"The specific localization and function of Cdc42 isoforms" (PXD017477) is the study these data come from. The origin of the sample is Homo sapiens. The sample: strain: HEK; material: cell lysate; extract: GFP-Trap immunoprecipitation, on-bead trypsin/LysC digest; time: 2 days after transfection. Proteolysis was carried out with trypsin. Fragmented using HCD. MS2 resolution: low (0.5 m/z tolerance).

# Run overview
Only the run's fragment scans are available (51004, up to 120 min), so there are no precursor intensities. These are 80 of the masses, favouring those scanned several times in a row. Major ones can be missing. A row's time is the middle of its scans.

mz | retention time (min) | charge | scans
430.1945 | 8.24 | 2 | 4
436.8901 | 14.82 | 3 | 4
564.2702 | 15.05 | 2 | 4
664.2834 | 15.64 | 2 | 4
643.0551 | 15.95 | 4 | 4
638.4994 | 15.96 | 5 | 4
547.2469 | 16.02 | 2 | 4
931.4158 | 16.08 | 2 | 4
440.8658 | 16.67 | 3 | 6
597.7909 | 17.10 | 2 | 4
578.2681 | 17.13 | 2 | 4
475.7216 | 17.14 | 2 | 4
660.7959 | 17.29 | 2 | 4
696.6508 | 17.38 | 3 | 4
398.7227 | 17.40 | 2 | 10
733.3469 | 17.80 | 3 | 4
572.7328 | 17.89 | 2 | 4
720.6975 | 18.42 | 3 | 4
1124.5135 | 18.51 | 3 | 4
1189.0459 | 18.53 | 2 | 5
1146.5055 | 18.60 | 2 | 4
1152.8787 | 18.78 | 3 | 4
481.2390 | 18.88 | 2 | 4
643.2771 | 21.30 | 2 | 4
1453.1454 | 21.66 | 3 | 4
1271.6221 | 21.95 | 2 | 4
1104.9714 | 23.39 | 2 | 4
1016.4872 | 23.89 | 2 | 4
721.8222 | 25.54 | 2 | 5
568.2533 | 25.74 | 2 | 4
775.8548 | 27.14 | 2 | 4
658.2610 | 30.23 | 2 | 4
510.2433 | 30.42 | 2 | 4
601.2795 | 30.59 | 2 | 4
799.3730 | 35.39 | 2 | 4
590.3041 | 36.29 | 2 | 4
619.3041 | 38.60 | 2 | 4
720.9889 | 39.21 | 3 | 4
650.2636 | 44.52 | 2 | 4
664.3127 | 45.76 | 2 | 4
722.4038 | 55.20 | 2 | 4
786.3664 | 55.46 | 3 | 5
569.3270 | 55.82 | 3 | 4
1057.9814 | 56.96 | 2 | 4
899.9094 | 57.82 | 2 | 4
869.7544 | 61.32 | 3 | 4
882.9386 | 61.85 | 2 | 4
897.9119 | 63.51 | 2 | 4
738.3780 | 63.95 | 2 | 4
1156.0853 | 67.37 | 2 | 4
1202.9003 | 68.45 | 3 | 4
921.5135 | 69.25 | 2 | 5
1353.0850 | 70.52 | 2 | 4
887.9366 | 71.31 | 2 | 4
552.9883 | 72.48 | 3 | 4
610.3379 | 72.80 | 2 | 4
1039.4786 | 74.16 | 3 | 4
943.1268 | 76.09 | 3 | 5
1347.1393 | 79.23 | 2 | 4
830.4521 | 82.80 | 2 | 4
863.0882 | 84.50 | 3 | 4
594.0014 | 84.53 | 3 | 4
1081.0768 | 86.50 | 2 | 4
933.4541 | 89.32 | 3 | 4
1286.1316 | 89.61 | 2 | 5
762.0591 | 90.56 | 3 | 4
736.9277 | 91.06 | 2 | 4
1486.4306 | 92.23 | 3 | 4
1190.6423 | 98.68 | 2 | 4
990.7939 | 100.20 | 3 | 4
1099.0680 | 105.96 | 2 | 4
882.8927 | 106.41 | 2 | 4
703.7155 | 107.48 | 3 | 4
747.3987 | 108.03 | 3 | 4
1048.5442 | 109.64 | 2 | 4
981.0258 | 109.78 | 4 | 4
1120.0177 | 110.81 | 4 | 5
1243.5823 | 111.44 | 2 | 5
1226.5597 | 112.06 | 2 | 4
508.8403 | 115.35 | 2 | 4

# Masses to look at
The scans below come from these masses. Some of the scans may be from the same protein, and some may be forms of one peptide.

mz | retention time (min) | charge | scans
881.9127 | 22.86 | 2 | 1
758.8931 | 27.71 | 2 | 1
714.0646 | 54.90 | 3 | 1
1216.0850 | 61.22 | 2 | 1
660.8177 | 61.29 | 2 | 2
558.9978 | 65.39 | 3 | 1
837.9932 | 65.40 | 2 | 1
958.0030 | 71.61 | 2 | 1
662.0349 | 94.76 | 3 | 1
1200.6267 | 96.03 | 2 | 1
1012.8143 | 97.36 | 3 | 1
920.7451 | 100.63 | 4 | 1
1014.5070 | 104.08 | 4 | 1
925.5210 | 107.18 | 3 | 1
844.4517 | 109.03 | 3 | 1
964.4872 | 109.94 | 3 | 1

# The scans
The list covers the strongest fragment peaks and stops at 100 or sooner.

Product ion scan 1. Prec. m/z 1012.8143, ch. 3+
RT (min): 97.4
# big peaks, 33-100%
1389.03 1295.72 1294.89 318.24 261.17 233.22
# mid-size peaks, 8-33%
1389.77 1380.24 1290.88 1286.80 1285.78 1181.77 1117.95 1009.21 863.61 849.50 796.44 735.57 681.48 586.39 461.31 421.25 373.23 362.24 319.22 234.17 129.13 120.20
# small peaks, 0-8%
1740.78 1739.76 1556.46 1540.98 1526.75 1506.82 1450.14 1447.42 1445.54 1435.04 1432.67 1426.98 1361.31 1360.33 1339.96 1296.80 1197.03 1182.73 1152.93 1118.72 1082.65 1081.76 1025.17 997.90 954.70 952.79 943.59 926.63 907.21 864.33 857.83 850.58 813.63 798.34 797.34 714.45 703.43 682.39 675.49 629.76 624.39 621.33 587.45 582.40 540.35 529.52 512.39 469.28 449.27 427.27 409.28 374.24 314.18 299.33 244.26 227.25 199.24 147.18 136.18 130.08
Interpreted peaks: 120.20 = immonium F | 129.13 = y1-H2O | 136.18 = immonium Y | 147.18 = y1 | 233.22 = a2 | 261.17 = y2 or b2 | 318.24 = b3 | 362.24 = y3 | 461.31 = y4 | 624.39 = y5 | 681.48 = y6 | 682.39 = y6 13C | 849.50 = y8 | 850.58 = y8 13C | 1286.80 = y24++ | 1360.33 = y25++ | 1389.03 = y26++ or b26++
Top candidate: FIGM[+15.9949]PE[-18.0106]SLLYCSLHDPVSPCPAGYVTNK
Chance of being right: 30%
Other possibilities: FIGM[+15.9949]PES[-18.0106]LLYCSLHDPVSPCPAGYVTNK (5%)
Same sequence; the site is what is uncertain.
Protein: Queuine tRNA-ribosyltransferase accessory subunit 2 (QTRT2, Q9H974), if the peptide is right

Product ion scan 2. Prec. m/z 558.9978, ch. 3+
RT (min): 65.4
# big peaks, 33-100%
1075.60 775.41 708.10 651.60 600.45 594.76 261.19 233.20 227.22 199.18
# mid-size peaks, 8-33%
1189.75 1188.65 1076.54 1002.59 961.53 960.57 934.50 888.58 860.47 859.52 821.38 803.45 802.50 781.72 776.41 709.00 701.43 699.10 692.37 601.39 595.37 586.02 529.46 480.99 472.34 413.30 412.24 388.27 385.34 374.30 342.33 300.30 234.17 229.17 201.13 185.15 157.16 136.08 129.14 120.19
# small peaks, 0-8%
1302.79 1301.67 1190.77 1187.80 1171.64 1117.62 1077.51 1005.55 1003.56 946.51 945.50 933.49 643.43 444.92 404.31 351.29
Interpreted peaks: 120.19 = immonium F | 129.14 = y1-H2O | 233.20 = a2 | 261.19 = b2 | 351.29 = y6++ | 374.30 = b3 | 404.31 = y3 | 480.99 = y9++ | 529.46 = b10-H2O++ or y10-H2O++ | 586.02 = y11-H2O++ | 594.76 = y11++ | 600.45 = y5 or b5 | 651.60 = y12++ | 699.10 = y13-H2O++ | 701.43 = y6 | 708.10 = y13++ | 781.72 = y14++ | 802.50 = y7 | 803.45 = y7 13C | 859.52 = y8 | 860.47 = y8 13C | 960.57 = y9 | 961.53 = y9 13C | 1075.60 = y10 or b10 | 1171.64 = y11-NH3 | 1188.65 = y11 | 1189.75 = y11 13C | 1301.67 = y12 | 1302.79 = y12 13C
Top candidate: LFILLDTGTTPVTRK
Chance of being right: 99%
Protein: TATA-binding protein-associated factor 172 (BTAF1, O14981)

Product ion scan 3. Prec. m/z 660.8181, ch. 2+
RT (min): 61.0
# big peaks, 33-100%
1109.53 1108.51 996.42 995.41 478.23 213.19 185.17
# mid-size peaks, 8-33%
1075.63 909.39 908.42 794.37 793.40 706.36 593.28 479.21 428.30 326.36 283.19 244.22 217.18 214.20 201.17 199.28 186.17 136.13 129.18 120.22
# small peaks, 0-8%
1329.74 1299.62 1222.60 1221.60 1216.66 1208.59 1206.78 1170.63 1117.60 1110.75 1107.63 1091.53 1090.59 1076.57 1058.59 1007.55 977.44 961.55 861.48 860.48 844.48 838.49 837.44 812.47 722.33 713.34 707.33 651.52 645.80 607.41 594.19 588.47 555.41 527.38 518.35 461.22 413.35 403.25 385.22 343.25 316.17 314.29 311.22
Interpreted peaks: 185.17 = a2 | 213.19 = b2 | 326.36 = b3 | 413.35 = b4 | 461.22 = y4-NH3 | 478.23 = y4 | 479.21 = y4 13C | 593.28 = y5 | 594.19 = y5 13C | 706.36 = y6 | 707.33 = y6 13C | 793.40 = y7 | 794.37 = y7 13C | 908.42 = y8 | 909.39 = y8 13C | 977.44 = y9-H2O | 995.41 = y9 | 996.42 = y9 13C | 1090.59 = y10-H2O | 1108.51 = y10 | 1109.53 = y10 13C | 1221.60 = y11 | 1222.60 = y11 13C
Top candidate: VLISDSLDPCCR
Chance of being right: 90%
Protein: D-3-phosphoglycerate dehydrogenase (PHGDH, O43175)

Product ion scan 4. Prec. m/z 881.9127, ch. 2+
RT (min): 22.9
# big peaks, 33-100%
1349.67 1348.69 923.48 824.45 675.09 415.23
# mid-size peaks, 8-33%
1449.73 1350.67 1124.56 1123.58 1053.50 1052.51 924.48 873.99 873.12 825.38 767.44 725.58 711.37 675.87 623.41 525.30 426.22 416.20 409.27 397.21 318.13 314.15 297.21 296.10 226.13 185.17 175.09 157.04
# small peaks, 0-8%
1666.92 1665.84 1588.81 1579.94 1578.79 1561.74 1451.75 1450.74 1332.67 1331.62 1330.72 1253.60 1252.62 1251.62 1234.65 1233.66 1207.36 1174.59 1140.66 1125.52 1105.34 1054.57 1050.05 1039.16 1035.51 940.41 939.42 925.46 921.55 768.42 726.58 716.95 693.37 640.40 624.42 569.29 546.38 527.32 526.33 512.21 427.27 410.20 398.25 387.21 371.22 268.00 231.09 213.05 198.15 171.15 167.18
Interpreted peaks: 157.04 = a2 | 167.18 = b2-H2O | 175.09 = y1 | 185.17 = b2 | 296.10 = b3-H2O | 314.15 = b3 | 387.21 = a4 | 397.21 = b4-H2O | 398.25 = b4-H2O 13C | 409.27 = y3 | 410.20 = y3 13C | 415.23 = b4 | 416.20 = b4 13C | 569.29 = y5 | 623.41 = b6-NH3 | 640.40 = b6 | 675.09 = y13++ | 693.37 = b7-H2O | 711.37 = b7 | 725.58 = y14++ | 767.44 = y7 | 768.42 = y7 13C | 824.45 = y8 | 825.38 = y8 13C | 873.12 = prec-H2O++ | 921.55 = b9-H2O | 923.48 = y9 | 924.48 = y9 13C | 939.42 = b9 | 940.41 = b9 13C | 1035.51 = y10-NH3 | 1052.51 = y10 | 1053.50 = y10 13C | 1123.58 = y11 | 1124.56 = y11 13C | 1330.72 = y13-H2O | 1331.62 = y13-NH3 | 1332.67 = y13-NH3 13C | 1348.69 = y13 | 1349.67 = y13 13C | 1449.73 = y14 | 1450.74 = y14 13C | 1561.74 = y15-NH3 | 1578.79 = y15 | 1579.94 = y15 13C | 1588.81 = b16 | 1665.84 = y16 | 1666.92 = y16 13C
Top candidate: PSETPQAEVGPTGCPHR
Chance of being right: 90%
Protein: Cystathionine beta-synthase (CBS, P35520)

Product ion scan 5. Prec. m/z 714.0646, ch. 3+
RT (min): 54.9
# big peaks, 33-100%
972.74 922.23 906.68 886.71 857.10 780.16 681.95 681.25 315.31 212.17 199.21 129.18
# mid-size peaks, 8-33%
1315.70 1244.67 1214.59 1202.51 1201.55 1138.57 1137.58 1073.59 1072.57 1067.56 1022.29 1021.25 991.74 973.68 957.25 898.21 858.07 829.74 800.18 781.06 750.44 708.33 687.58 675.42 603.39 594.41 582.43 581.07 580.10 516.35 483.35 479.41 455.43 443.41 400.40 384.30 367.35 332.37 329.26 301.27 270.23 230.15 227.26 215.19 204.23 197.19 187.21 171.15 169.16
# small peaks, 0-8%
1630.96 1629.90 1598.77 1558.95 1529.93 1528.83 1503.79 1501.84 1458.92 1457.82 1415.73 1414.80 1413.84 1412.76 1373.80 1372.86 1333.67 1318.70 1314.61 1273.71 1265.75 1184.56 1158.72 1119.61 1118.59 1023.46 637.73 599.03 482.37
Interpreted peaks: 129.18 = y1-H2O | 169.16 = a2 | 197.19 = b2 | 270.23 = a3 | 315.31 = y3 | 443.41 = y4 | 483.35 = b5 | 580.10 = y10++ | 582.43 = b6 | 599.03 = b12++ | 637.73 = y11++ | 681.25 = y19+++ | 708.33 = prec-H2O+++ | 750.44 = b8-H2O | 780.16 = y14++ | 829.74 = y15++ | 886.71 = y16++ | 922.23 = y17++ | 972.74 = y18++ | 1021.25 = y19++ | 1158.72 = y10 | 1273.71 = y11 | 1372.86 = y12 | 1373.80 = y12 13C | 1558.95 = y14
Top candidate: VPTANVSVVDLTCRLEKPAK
Chance of being right: 90%
Protein: Glyceraldehyde-3-phosphate dehydrogenase (GAPDH, P04406)

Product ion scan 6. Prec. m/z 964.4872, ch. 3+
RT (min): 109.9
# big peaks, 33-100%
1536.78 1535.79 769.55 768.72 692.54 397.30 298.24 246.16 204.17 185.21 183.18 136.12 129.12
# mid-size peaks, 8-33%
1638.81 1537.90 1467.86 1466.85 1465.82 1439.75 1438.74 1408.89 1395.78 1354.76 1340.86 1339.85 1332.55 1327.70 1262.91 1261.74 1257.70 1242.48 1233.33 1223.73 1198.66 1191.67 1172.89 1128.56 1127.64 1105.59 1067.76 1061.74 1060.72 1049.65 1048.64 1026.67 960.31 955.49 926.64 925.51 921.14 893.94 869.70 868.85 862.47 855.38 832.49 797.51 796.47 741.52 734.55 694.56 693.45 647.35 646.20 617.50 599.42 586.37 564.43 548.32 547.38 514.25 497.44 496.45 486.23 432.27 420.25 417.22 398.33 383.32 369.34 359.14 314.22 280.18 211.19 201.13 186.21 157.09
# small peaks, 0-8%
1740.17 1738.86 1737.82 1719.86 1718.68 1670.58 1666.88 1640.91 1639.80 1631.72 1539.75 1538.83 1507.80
Interpreted peaks: 129.12 = y1-H2O | 157.09 = a2 | 185.21 = b2 | 204.17 = y2 | 314.22 = b3 | 417.22 = b4 | 432.27 = y4 | 547.38 = y5 | 564.43 = y10++ | 646.20 = y6 | 768.72 = y14++ | 832.49 = y7 | 855.38 = b8 | 869.70 = y16++ | 1026.67 = y9 | 1067.76 = y20++ | 1127.64 = y10 | 1128.56 = y10 13C | 1172.89 = y22++ | 1223.73 = y11-NH3 | 1438.74 = y13 | 1535.79 = y14 | 1536.78 = y14 13C | 1638.81 = y15 | 1639.80 = y15 13C | 1737.82 = y16 | 1738.86 = y16 13C
Top candidate: LAECMPLPSLVVCPPTLTGHWVDEVGK
Chance of being right: 90%
Protein: TATA-binding protein-associated factor 172 (BTAF1, O14981)

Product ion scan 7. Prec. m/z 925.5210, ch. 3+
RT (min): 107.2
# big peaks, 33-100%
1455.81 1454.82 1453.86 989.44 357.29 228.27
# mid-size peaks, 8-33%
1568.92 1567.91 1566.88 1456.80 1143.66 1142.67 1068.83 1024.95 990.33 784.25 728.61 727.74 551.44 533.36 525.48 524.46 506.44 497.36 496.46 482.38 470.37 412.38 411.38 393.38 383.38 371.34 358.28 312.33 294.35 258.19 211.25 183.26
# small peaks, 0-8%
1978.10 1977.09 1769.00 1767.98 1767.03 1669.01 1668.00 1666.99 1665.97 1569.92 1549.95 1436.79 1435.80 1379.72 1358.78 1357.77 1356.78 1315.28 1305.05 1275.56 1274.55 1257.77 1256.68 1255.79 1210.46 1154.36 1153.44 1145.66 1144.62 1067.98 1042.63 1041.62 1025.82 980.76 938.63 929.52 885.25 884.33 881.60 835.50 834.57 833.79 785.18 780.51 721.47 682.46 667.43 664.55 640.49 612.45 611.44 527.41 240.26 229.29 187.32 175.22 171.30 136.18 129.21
Interpreted peaks: 175.22 = y1 | 211.25 = b2-NH3 | 228.27 = b2 | 357.29 = b3 | 358.28 = b3 13C | 383.38 = y3-H2O | 470.37 = b4 | 527.41 = b5 | 612.45 = a6 | 640.49 = b6 | 727.74 = y13++ | 780.51 = b8-H2O | 784.25 = y14++ | 833.79 = y15++ | 881.60 = y7 | 884.33 = y16++ | 938.63 = y8 | 989.44 = y18++ | 1024.95 = y19++ | 1041.62 = y9 | 1042.63 = y9 13C | 1142.67 = y10 | 1143.66 = y10 13C | 1153.44 = y22++ | 1255.79 = y11 | 1274.55 = y24++ | 1356.78 = y12 | 1357.77 = y12 13C | 1436.79 = y13-NH3 | 1453.86 = y13 | 1454.82 = y13 13C | 1566.88 = y14 | 1567.91 = y14 13C | 1665.97 = y15 | 1666.99 = y15 13C | 1767.03 = y16
Top candidate: VQELGLSAPLTVLPTITCGHTIEILR
Chance of being right: 90%
Protein: Cystathionine beta-synthase (CBS, P35520)

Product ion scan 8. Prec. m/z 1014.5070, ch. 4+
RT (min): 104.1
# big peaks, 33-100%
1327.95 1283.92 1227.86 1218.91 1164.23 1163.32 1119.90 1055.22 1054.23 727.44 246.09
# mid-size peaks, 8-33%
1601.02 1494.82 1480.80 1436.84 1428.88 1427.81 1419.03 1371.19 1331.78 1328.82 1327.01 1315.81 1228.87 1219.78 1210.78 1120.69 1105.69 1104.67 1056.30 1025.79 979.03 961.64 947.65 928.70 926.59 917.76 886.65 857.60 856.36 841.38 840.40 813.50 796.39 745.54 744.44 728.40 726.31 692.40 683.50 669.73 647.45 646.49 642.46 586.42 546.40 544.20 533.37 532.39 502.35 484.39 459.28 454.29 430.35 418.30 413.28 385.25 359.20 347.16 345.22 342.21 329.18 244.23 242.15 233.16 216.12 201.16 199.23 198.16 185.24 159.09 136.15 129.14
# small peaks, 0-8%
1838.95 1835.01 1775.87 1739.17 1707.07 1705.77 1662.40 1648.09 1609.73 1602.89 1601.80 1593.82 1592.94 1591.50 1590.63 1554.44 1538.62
Interpreted peaks: 129.14 = y1-H2O | 246.09 = b2 | 329.18 = y3-H2O | 342.21 = b3-NH3 | 347.16 = y3 | 359.20 = b3 | 413.28 = b4-NH3 | 430.35 = b4 | 502.35 = y9++ | 532.39 = y5 | 544.20 = b5 | 726.31 = b7-H2O | 727.44 = b7-NH3 | 744.44 = b7 | 840.40 = b8-NH3 | 841.38 = b8-NH3 13C | 856.36 = y23+++ | 857.60 = b8 | 917.76 = y16++ | 926.59 = b9-H2O | 1025.79 = y18++ | 1054.23 = y19++ or b20++ | 1104.67 = y10 | 1105.69 = y10 13C | 1119.90 = y20++ | 1163.32 = y21++ | 1283.92 = y23++ | 1315.81 = b12 | 1327.01 = y24++ | 1371.19 = y25++ | 1427.81 = y26++ | 1592.94 = y14 | 1593.82 = y14 13C
Top candidate: MNIANTVISQENSSLQSMGTDQLLDLFTLDKDGKAEK
Chance of being right: 99%
Protein: TATA-binding protein-associated factor 172 (BTAF1, O14981)

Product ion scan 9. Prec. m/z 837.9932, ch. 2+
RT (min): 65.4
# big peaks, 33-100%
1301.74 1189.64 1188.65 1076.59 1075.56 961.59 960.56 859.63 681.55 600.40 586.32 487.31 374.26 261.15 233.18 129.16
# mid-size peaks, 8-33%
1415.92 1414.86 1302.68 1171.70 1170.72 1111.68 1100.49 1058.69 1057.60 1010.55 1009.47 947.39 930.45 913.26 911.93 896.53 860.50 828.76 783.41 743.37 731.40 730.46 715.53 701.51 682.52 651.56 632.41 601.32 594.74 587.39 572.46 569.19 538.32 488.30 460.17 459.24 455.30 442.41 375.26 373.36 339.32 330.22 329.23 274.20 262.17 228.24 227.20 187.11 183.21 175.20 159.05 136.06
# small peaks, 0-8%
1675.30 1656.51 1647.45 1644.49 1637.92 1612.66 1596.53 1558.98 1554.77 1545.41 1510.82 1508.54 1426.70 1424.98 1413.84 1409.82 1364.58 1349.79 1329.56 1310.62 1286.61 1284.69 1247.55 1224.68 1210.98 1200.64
Same neutral mass as scan 2, at another charge and at about the same time. The peaks in common include that scan's b3, y6, y8, y9, y11, y11++, y12 and y12++.
Interpreted peaks: 129.16 = y1-H2O | 233.18 = a2 | 261.15 = b2 | 374.26 = b3 | 375.26 = b3 13C | 459.24 = a4 | 487.31 = b4 | 488.30 = b4 13C | 538.32 = y10++ | 572.46 = a5 | 594.74 = y11++ | 600.40 = y5 or b5 | 651.56 = y12++ | 701.51 = y6 | 715.53 = b6 | 859.63 = y8 | 860.50 = y8 13C | 960.56 = y9 | 961.59 = y9 13C | 1057.60 = b10-H2O or y10-H2O | 1075.56 = y10 | 1076.59 = y10 13C | 1170.72 = y11-H2O | 1171.70 = y11-NH3 | 1188.65 = y11 | 1189.64 = y11 13C | 1284.69 = y12-NH3 | 1301.74 = y12 | 1302.68 = y12 13C | 1414.86 = y13 | 1415.92 = y13 13C | 1510.82 = b14-H2O
Top candidate: LFILLDTGTTPVTRK
Chance of being right: 99%
Protein: TATA-binding protein-associated factor 172 (BTAF1, O14981)

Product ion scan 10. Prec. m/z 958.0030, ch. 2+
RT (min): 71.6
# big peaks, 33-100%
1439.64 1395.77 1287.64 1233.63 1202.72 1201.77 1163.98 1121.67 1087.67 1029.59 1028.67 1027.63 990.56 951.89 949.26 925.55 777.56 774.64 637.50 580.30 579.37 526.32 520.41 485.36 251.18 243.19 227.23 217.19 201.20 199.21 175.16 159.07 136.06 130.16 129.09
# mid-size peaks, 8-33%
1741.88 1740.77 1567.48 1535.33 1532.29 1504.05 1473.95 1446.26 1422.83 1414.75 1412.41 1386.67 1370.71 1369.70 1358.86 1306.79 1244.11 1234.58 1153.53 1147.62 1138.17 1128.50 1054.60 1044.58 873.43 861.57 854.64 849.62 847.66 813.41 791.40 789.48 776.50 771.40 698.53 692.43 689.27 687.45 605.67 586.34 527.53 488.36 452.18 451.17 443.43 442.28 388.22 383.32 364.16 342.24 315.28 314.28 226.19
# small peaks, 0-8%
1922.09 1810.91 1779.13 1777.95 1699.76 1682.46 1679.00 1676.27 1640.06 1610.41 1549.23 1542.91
Interpreted peaks: 175.16 = y1 | 199.21 = a2 | 227.23 = b2 | 314.28 = b3 | 442.28 = a5 | 520.41 = y4 | 698.53 = b13++ | 861.57 = y7 | 925.55 = b9 | 949.26 = prec-H2O++ | 990.56 = y8 | 1054.60 = b10 | 1153.53 = b11 | 1202.72 = y10 | 1358.86 = y11 | 1395.77 = b13
Top candidate: LISGVSRPDEVLECIER
Chance of being right: 90%
Protein: Queuine tRNA-ribosyltransferase accessory subunit 2 (QTRT2, Q9H974)

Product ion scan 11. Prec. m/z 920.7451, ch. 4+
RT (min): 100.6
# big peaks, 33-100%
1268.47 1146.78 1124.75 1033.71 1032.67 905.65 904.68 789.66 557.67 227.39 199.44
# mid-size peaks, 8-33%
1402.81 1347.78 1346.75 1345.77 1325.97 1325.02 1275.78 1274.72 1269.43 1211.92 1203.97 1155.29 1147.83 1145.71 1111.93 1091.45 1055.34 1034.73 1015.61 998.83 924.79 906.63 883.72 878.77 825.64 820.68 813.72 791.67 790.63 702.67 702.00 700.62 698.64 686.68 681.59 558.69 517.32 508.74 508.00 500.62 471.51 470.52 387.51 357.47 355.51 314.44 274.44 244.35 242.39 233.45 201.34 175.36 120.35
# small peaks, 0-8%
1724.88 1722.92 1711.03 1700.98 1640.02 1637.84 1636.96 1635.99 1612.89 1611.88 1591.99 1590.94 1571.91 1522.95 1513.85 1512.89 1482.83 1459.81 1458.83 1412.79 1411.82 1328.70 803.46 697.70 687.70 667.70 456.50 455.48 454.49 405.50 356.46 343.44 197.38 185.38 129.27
Interpreted peaks: 175.36 = y1 | 199.44 = a2 | 227.39 = b2 | 274.44 = y2 | 355.51 = b3 | 387.51 = y3 | 470.52 = b4 | 500.62 = y4 | 557.67 = y5 | 558.69 = y5 13C | 686.68 = y6 | 687.70 = y6 13C | 697.70 = b7 | 789.66 = y7 | 790.63 = y7 13C | 825.64 = b8 | 883.72 = b24+++ | 904.68 = y8 | 905.65 = y8 13C | 924.79 = b9 | 1015.61 = y9-NH3 | 1032.67 = y9 | 1033.71 = y9 13C | 1055.34 = b19++ | 1111.93 = b20++ | 1145.71 = y10 | 1203.97 = b22++ | 1268.47 = b23++ | 1274.72 = y11 | 1275.78 = y11 13C | 1325.02 = b24++ | 1345.77 = y12 | 1346.75 = y12 13C | 1458.83 = y13 | 1459.81 = y13 13C | 1522.95 = b14 | 1635.99 = b15 | 1636.96 = b15 13C
Top candidate: ILQDGGLQVVEKQNLSKEELIAELQDCEGLIVR
Chance of being right: 90%
Protein: D-3-phosphoglycerate dehydrogenase (PHGDH, O43175)

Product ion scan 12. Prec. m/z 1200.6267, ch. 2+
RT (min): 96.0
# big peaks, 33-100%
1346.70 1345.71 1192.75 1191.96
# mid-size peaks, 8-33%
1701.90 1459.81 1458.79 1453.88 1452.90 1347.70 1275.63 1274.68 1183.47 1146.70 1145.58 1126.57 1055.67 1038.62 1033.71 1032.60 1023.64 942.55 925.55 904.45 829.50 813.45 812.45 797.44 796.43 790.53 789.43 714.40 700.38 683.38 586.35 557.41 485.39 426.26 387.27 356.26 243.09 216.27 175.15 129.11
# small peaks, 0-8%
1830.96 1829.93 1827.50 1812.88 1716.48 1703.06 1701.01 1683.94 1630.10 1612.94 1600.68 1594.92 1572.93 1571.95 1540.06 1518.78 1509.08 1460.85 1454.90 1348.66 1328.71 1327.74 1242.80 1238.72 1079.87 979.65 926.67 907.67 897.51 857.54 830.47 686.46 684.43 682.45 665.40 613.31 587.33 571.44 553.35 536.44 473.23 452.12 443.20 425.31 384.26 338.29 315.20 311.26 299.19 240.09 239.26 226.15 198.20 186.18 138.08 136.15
Relative to scan 11, this peptide measures about 1279.71 Da lighter. The peaks in common include that scan's y6, y7, y8, y9, y10, y11, y12 and y13. Shifted by that mass: that scan's b14 to 243.09 (b2 here), b15 to 356.26 (b3 here).
Interpreted peaks: 175.15 = y1 | 226.15 = b2-NH3 | 243.09 = b2 | 338.29 = b3-H2O | 356.26 = b3 | 387.27 = y3 | 425.31 = b4-H2O | 426.26 = b4-NH3 | 443.20 = b4 | 553.35 = b5-H2O | 557.41 = y5 | 571.44 = b5 | 682.45 = b6-H2O | 683.38 = b6-NH3 | 684.43 = b6-NH3 13C | 686.46 = y6 | 700.38 = b6 | 789.43 = y7 | 790.53 = y7 13C | 812.45 = b7-NH3 | 829.50 = b7 | 830.47 = b7 13C | 904.45 = y8 | 925.55 = b8-NH3 | 926.67 = b8-NH3 13C | 942.55 = b8 | 979.65 = y17++ | 1032.60 = y9 | 1033.71 = y9 13C | 1038.62 = b9-NH3 | 1055.67 = b9 | 1126.57 = b10 | 1145.58 = y10 | 1146.70 = y10 13C | 1191.96 = prec-H2O++ | 1238.72 = b11-NH3 | 1274.68 = y11 | 1275.63 = y11 13C | 1327.74 = y12-H2O | 1328.71 = y12-NH3 | 1345.71 = y12 | 1346.70 = y12 13C | 1458.79 = y13 | 1459.81 = y13 13C | 1571.95 = y14 | 1572.93 = y14 13C | 1594.92 = b14-NH3 | 1683.94 = y15-NH3 | 1701.01 = y15 | 1701.90 = y15 13C | 1812.88 = y16-NH3 | 1829.93 = y16 | 1830.96 = y16 13C
Top candidate: QNLSKEELIAELQDCEGLIVR
Chance of being right: 90%
Protein: D-3-phosphoglycerate dehydrogenase (PHGDH, O43175)

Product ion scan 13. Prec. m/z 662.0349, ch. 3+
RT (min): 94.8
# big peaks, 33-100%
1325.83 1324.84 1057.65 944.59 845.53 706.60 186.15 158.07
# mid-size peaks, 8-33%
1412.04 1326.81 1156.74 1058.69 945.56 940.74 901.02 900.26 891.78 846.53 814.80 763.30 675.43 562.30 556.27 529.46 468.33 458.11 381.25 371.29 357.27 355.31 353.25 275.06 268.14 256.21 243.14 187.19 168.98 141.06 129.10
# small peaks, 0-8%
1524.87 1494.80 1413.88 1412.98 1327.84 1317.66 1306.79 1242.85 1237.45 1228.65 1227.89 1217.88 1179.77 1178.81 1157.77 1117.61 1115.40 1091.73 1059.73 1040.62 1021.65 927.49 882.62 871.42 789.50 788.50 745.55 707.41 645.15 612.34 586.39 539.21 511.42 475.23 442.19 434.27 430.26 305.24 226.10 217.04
Interpreted peaks: 129.10 = y1-H2O | 158.07 = a2 | 186.15 = b2 | 217.04 = y2-NH3 | 226.10 = b3-NH3 | 243.14 = b3 | 305.24 = y3 | 353.25 = y10+++ | 357.27 = b4 | 434.27 = y4 | 442.19 = b5-H2O | 529.46 = y10++ | 556.27 = b6-NH3 | 562.30 = y5 | 675.43 = y6 | 706.60 = y14++ | 763.30 = y15++ | 788.50 = y7 | 814.80 = y16++ | 845.53 = y8 | 846.53 = y8 13C | 871.42 = y17++ | 900.26 = y18++ | 927.49 = b10 | 944.59 = y9 | 945.56 = y9 13C | 1057.65 = y10 | 1058.69 = y10 13C | 1156.74 = y11 | 1157.77 = y11 13C | 1227.89 = y12 | 1306.79 = y13-H2O | 1324.84 = y13 | 1325.83 = y13 13C | 1524.87 = y15
Top candidate: NAGNCLSPAVIVGLLKEASK
Chance of being right: 90%
Protein: D-3-phosphoglycerate dehydrogenase (PHGDH, O43175)

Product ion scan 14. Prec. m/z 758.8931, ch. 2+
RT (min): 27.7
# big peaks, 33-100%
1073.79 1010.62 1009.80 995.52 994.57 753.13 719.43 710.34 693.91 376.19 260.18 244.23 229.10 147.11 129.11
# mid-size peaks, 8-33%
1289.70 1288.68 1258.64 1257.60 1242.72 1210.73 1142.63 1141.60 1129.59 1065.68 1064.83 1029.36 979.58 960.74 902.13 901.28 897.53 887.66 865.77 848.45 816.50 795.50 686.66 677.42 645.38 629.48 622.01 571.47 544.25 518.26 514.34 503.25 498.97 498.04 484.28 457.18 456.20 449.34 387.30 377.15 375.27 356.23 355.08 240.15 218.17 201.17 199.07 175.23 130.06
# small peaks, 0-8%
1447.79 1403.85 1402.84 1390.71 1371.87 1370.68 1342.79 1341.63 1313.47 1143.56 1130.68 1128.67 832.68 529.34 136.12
Interpreted peaks: 129.11 = y1-H2O | 147.11 = y1 | 201.17 = a2 | 229.10 = b2 | 260.18 = y2 | 375.27 = y3 | 376.19 = b3 | 377.15 = b3 13C | 449.34 = y7++ | 498.04 = y8++ | 503.25 = y4 | 571.47 = y9++ | 629.48 = b10++ | 897.53 = y7 | 994.57 = y8 | 995.52 = y8 13C | 1141.60 = y9 | 1142.63 = b9 | 1143.56 = b9 13C | 1257.60 = b10 | 1288.68 = y10 | 1289.70 = y10 13C | 1342.79 = a11 | 1370.68 = b11
Top candidate: VEFFPHQEKDIK
Chance of being right: 99%
Protein: RNA-binding protein 26 (RBM26, Q5T8P6)

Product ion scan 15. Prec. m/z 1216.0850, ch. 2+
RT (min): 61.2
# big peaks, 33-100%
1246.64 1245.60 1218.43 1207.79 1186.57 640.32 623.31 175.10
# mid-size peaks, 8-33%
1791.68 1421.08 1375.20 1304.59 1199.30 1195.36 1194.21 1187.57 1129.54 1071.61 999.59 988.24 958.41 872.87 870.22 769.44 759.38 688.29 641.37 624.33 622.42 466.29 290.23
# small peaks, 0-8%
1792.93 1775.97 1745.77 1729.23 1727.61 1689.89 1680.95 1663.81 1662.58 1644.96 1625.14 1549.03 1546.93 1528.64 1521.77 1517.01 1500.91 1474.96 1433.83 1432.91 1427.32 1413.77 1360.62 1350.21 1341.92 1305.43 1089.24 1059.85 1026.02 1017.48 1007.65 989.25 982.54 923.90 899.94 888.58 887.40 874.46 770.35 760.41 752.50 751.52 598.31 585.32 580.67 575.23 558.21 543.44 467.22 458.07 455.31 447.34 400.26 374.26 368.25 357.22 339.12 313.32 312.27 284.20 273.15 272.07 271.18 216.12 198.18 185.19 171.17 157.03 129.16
Interpreted peaks: 175.10 = y1 | 185.19 = b2 | 290.23 = y2 | 313.32 = b3 | 400.26 = b4 | 543.44 = y4 | 585.32 = b6 | 622.42 = y5-H2O | 623.31 = y5-NH3 | 624.33 = y5-NH3 13C | 640.32 = y5 | 641.37 = y5 13C | 688.29 = b7 | 751.52 = y6-H2O | 752.50 = y6-NH3 | 759.38 = b8 | 769.44 = y6 | 770.35 = y6 13C | 870.22 = b10-NH3 | 872.87 = y16++ | 887.40 = b10 | 958.41 = b11 | 982.54 = y8-NH3 | 988.24 = y18++ | 999.59 = y8 | 1071.61 = b12 | 1129.54 = y9-NH3 | 1186.57 = b13 | 1187.57 = b13 13C | 1245.60 = y10 | 1246.64 = y10 13C | 1360.62 = y11 | 1432.91 = b15 | 1433.83 = b15 13C | 1791.68 = b18
Top candidate: ALQSGQCAGAALDVFTEEPPRDR
Chance of being right: 90%
Protein: D-3-phosphoglycerate dehydrogenase (PHGDH, O43175)

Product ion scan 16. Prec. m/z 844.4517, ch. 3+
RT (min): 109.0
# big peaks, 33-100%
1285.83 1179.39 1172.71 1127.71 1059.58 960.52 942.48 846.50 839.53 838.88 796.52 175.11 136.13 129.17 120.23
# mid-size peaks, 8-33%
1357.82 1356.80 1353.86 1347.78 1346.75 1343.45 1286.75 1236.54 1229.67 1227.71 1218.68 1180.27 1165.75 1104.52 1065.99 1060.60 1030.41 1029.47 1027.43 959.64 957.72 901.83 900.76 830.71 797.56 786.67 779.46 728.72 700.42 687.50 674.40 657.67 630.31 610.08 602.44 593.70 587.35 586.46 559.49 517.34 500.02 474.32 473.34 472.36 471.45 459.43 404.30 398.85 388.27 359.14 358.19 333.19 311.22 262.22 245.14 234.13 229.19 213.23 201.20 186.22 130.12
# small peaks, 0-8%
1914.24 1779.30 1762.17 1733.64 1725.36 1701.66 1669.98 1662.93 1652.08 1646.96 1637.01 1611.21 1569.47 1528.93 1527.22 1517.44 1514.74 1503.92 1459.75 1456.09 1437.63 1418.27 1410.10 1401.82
Interpreted peaks: 120.23 = immonium F | 175.11 = y1 | 234.13 = a2 | 245.14 = b2-NH3 | 262.22 = b2 | 474.32 = y3 | 630.31 = y4 | 657.67 = y10++ | 728.72 = y17+++ | 786.67 = b19+++ or b13++ | 838.88 = prec-H2O+++ | 846.50 = b7 | 942.48 = b16-H2O++ or y7-NH3 | 957.72 = y15++ | 959.64 = y7 | 1029.47 = b17++ | 1179.39 = b19++ | 1346.75 = b11 | 1347.78 = b11 13C | 1459.75 = b12
Top candidate: NFSLRLDELEELLTNNRIWR
Chance of being right: 98%
Protein: NADH dehydrogenase [ubiquinone] iron-sulfur protein 2, mitochondrial (NDUFS2, O75306)

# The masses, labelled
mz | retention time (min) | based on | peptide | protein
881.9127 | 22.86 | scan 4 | PSETPQAEVGPTGCPHR | CBS
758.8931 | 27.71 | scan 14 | VEFFPHQEKDIK | RBM26
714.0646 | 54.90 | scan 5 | VPTANVSVVDLTCRLEKPAK | GAPDH
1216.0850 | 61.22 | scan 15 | ALQSGQCAGAALDVFTEEPPRDR | PHGDH
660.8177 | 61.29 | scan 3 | VLISDSLDPCCR | PHGDH
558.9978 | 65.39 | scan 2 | LFILLDTGTTPVTRK | BTAF1
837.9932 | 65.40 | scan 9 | LFILLDTGTTPVTRK | BTAF1
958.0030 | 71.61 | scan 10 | LISGVSRPDEVLECIER | QTRT2
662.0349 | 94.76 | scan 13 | NAGNCLSPAVIVGLLKEASK | PHGDH
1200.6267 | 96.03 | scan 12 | QNLSKEELIAELQDCEGLIVR | PHGDH
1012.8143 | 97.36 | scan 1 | FIGM[+15.9949]PE[-18.0106]SLLYCSLHDPVSPCPAGYVTNK (only a guess) | QTRT2, if the peptide is right
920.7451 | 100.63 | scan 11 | ILQDGGLQVVEKQNLSKEELIAELQDCEGLIVR | PHGDH
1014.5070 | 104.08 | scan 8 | MNIANTVISQENSSLQSMGTDQLLDLFTLDKDGKAEK | BTAF1
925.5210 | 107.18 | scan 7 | VQELGLSAPLTVLPTITCGHTIEILR | CBS
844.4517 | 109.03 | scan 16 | NFSLRLDELEELLTNNRIWR | NDUFS2
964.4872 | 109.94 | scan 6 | LAECMPLPSLVVCPPTLTGHWVDEVGK | BTAF1

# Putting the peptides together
- Scans 2, 6, 8 and 9: 3 peptides of TATA-binding protein-associated factor 172 (BTAF1, O14981). These scans cover residues 9-23, 1321-1347 and 1772-1808 of its 1849 residues.
- Scans 3, 11, 12, 13 and 15: 5 peptides of D-3-phosphoglycerate dehydrogenase (PHGDH, O43175). These scans cover residues 9-20, 22-54, 248-270 and 365-384 of its 533 residues.
- Scans 4 and 7: 2 peptides of Cystathionine beta-synthase (CBS, P35520). These scans cover residues 2-18 and 414-439 of its 551 residues.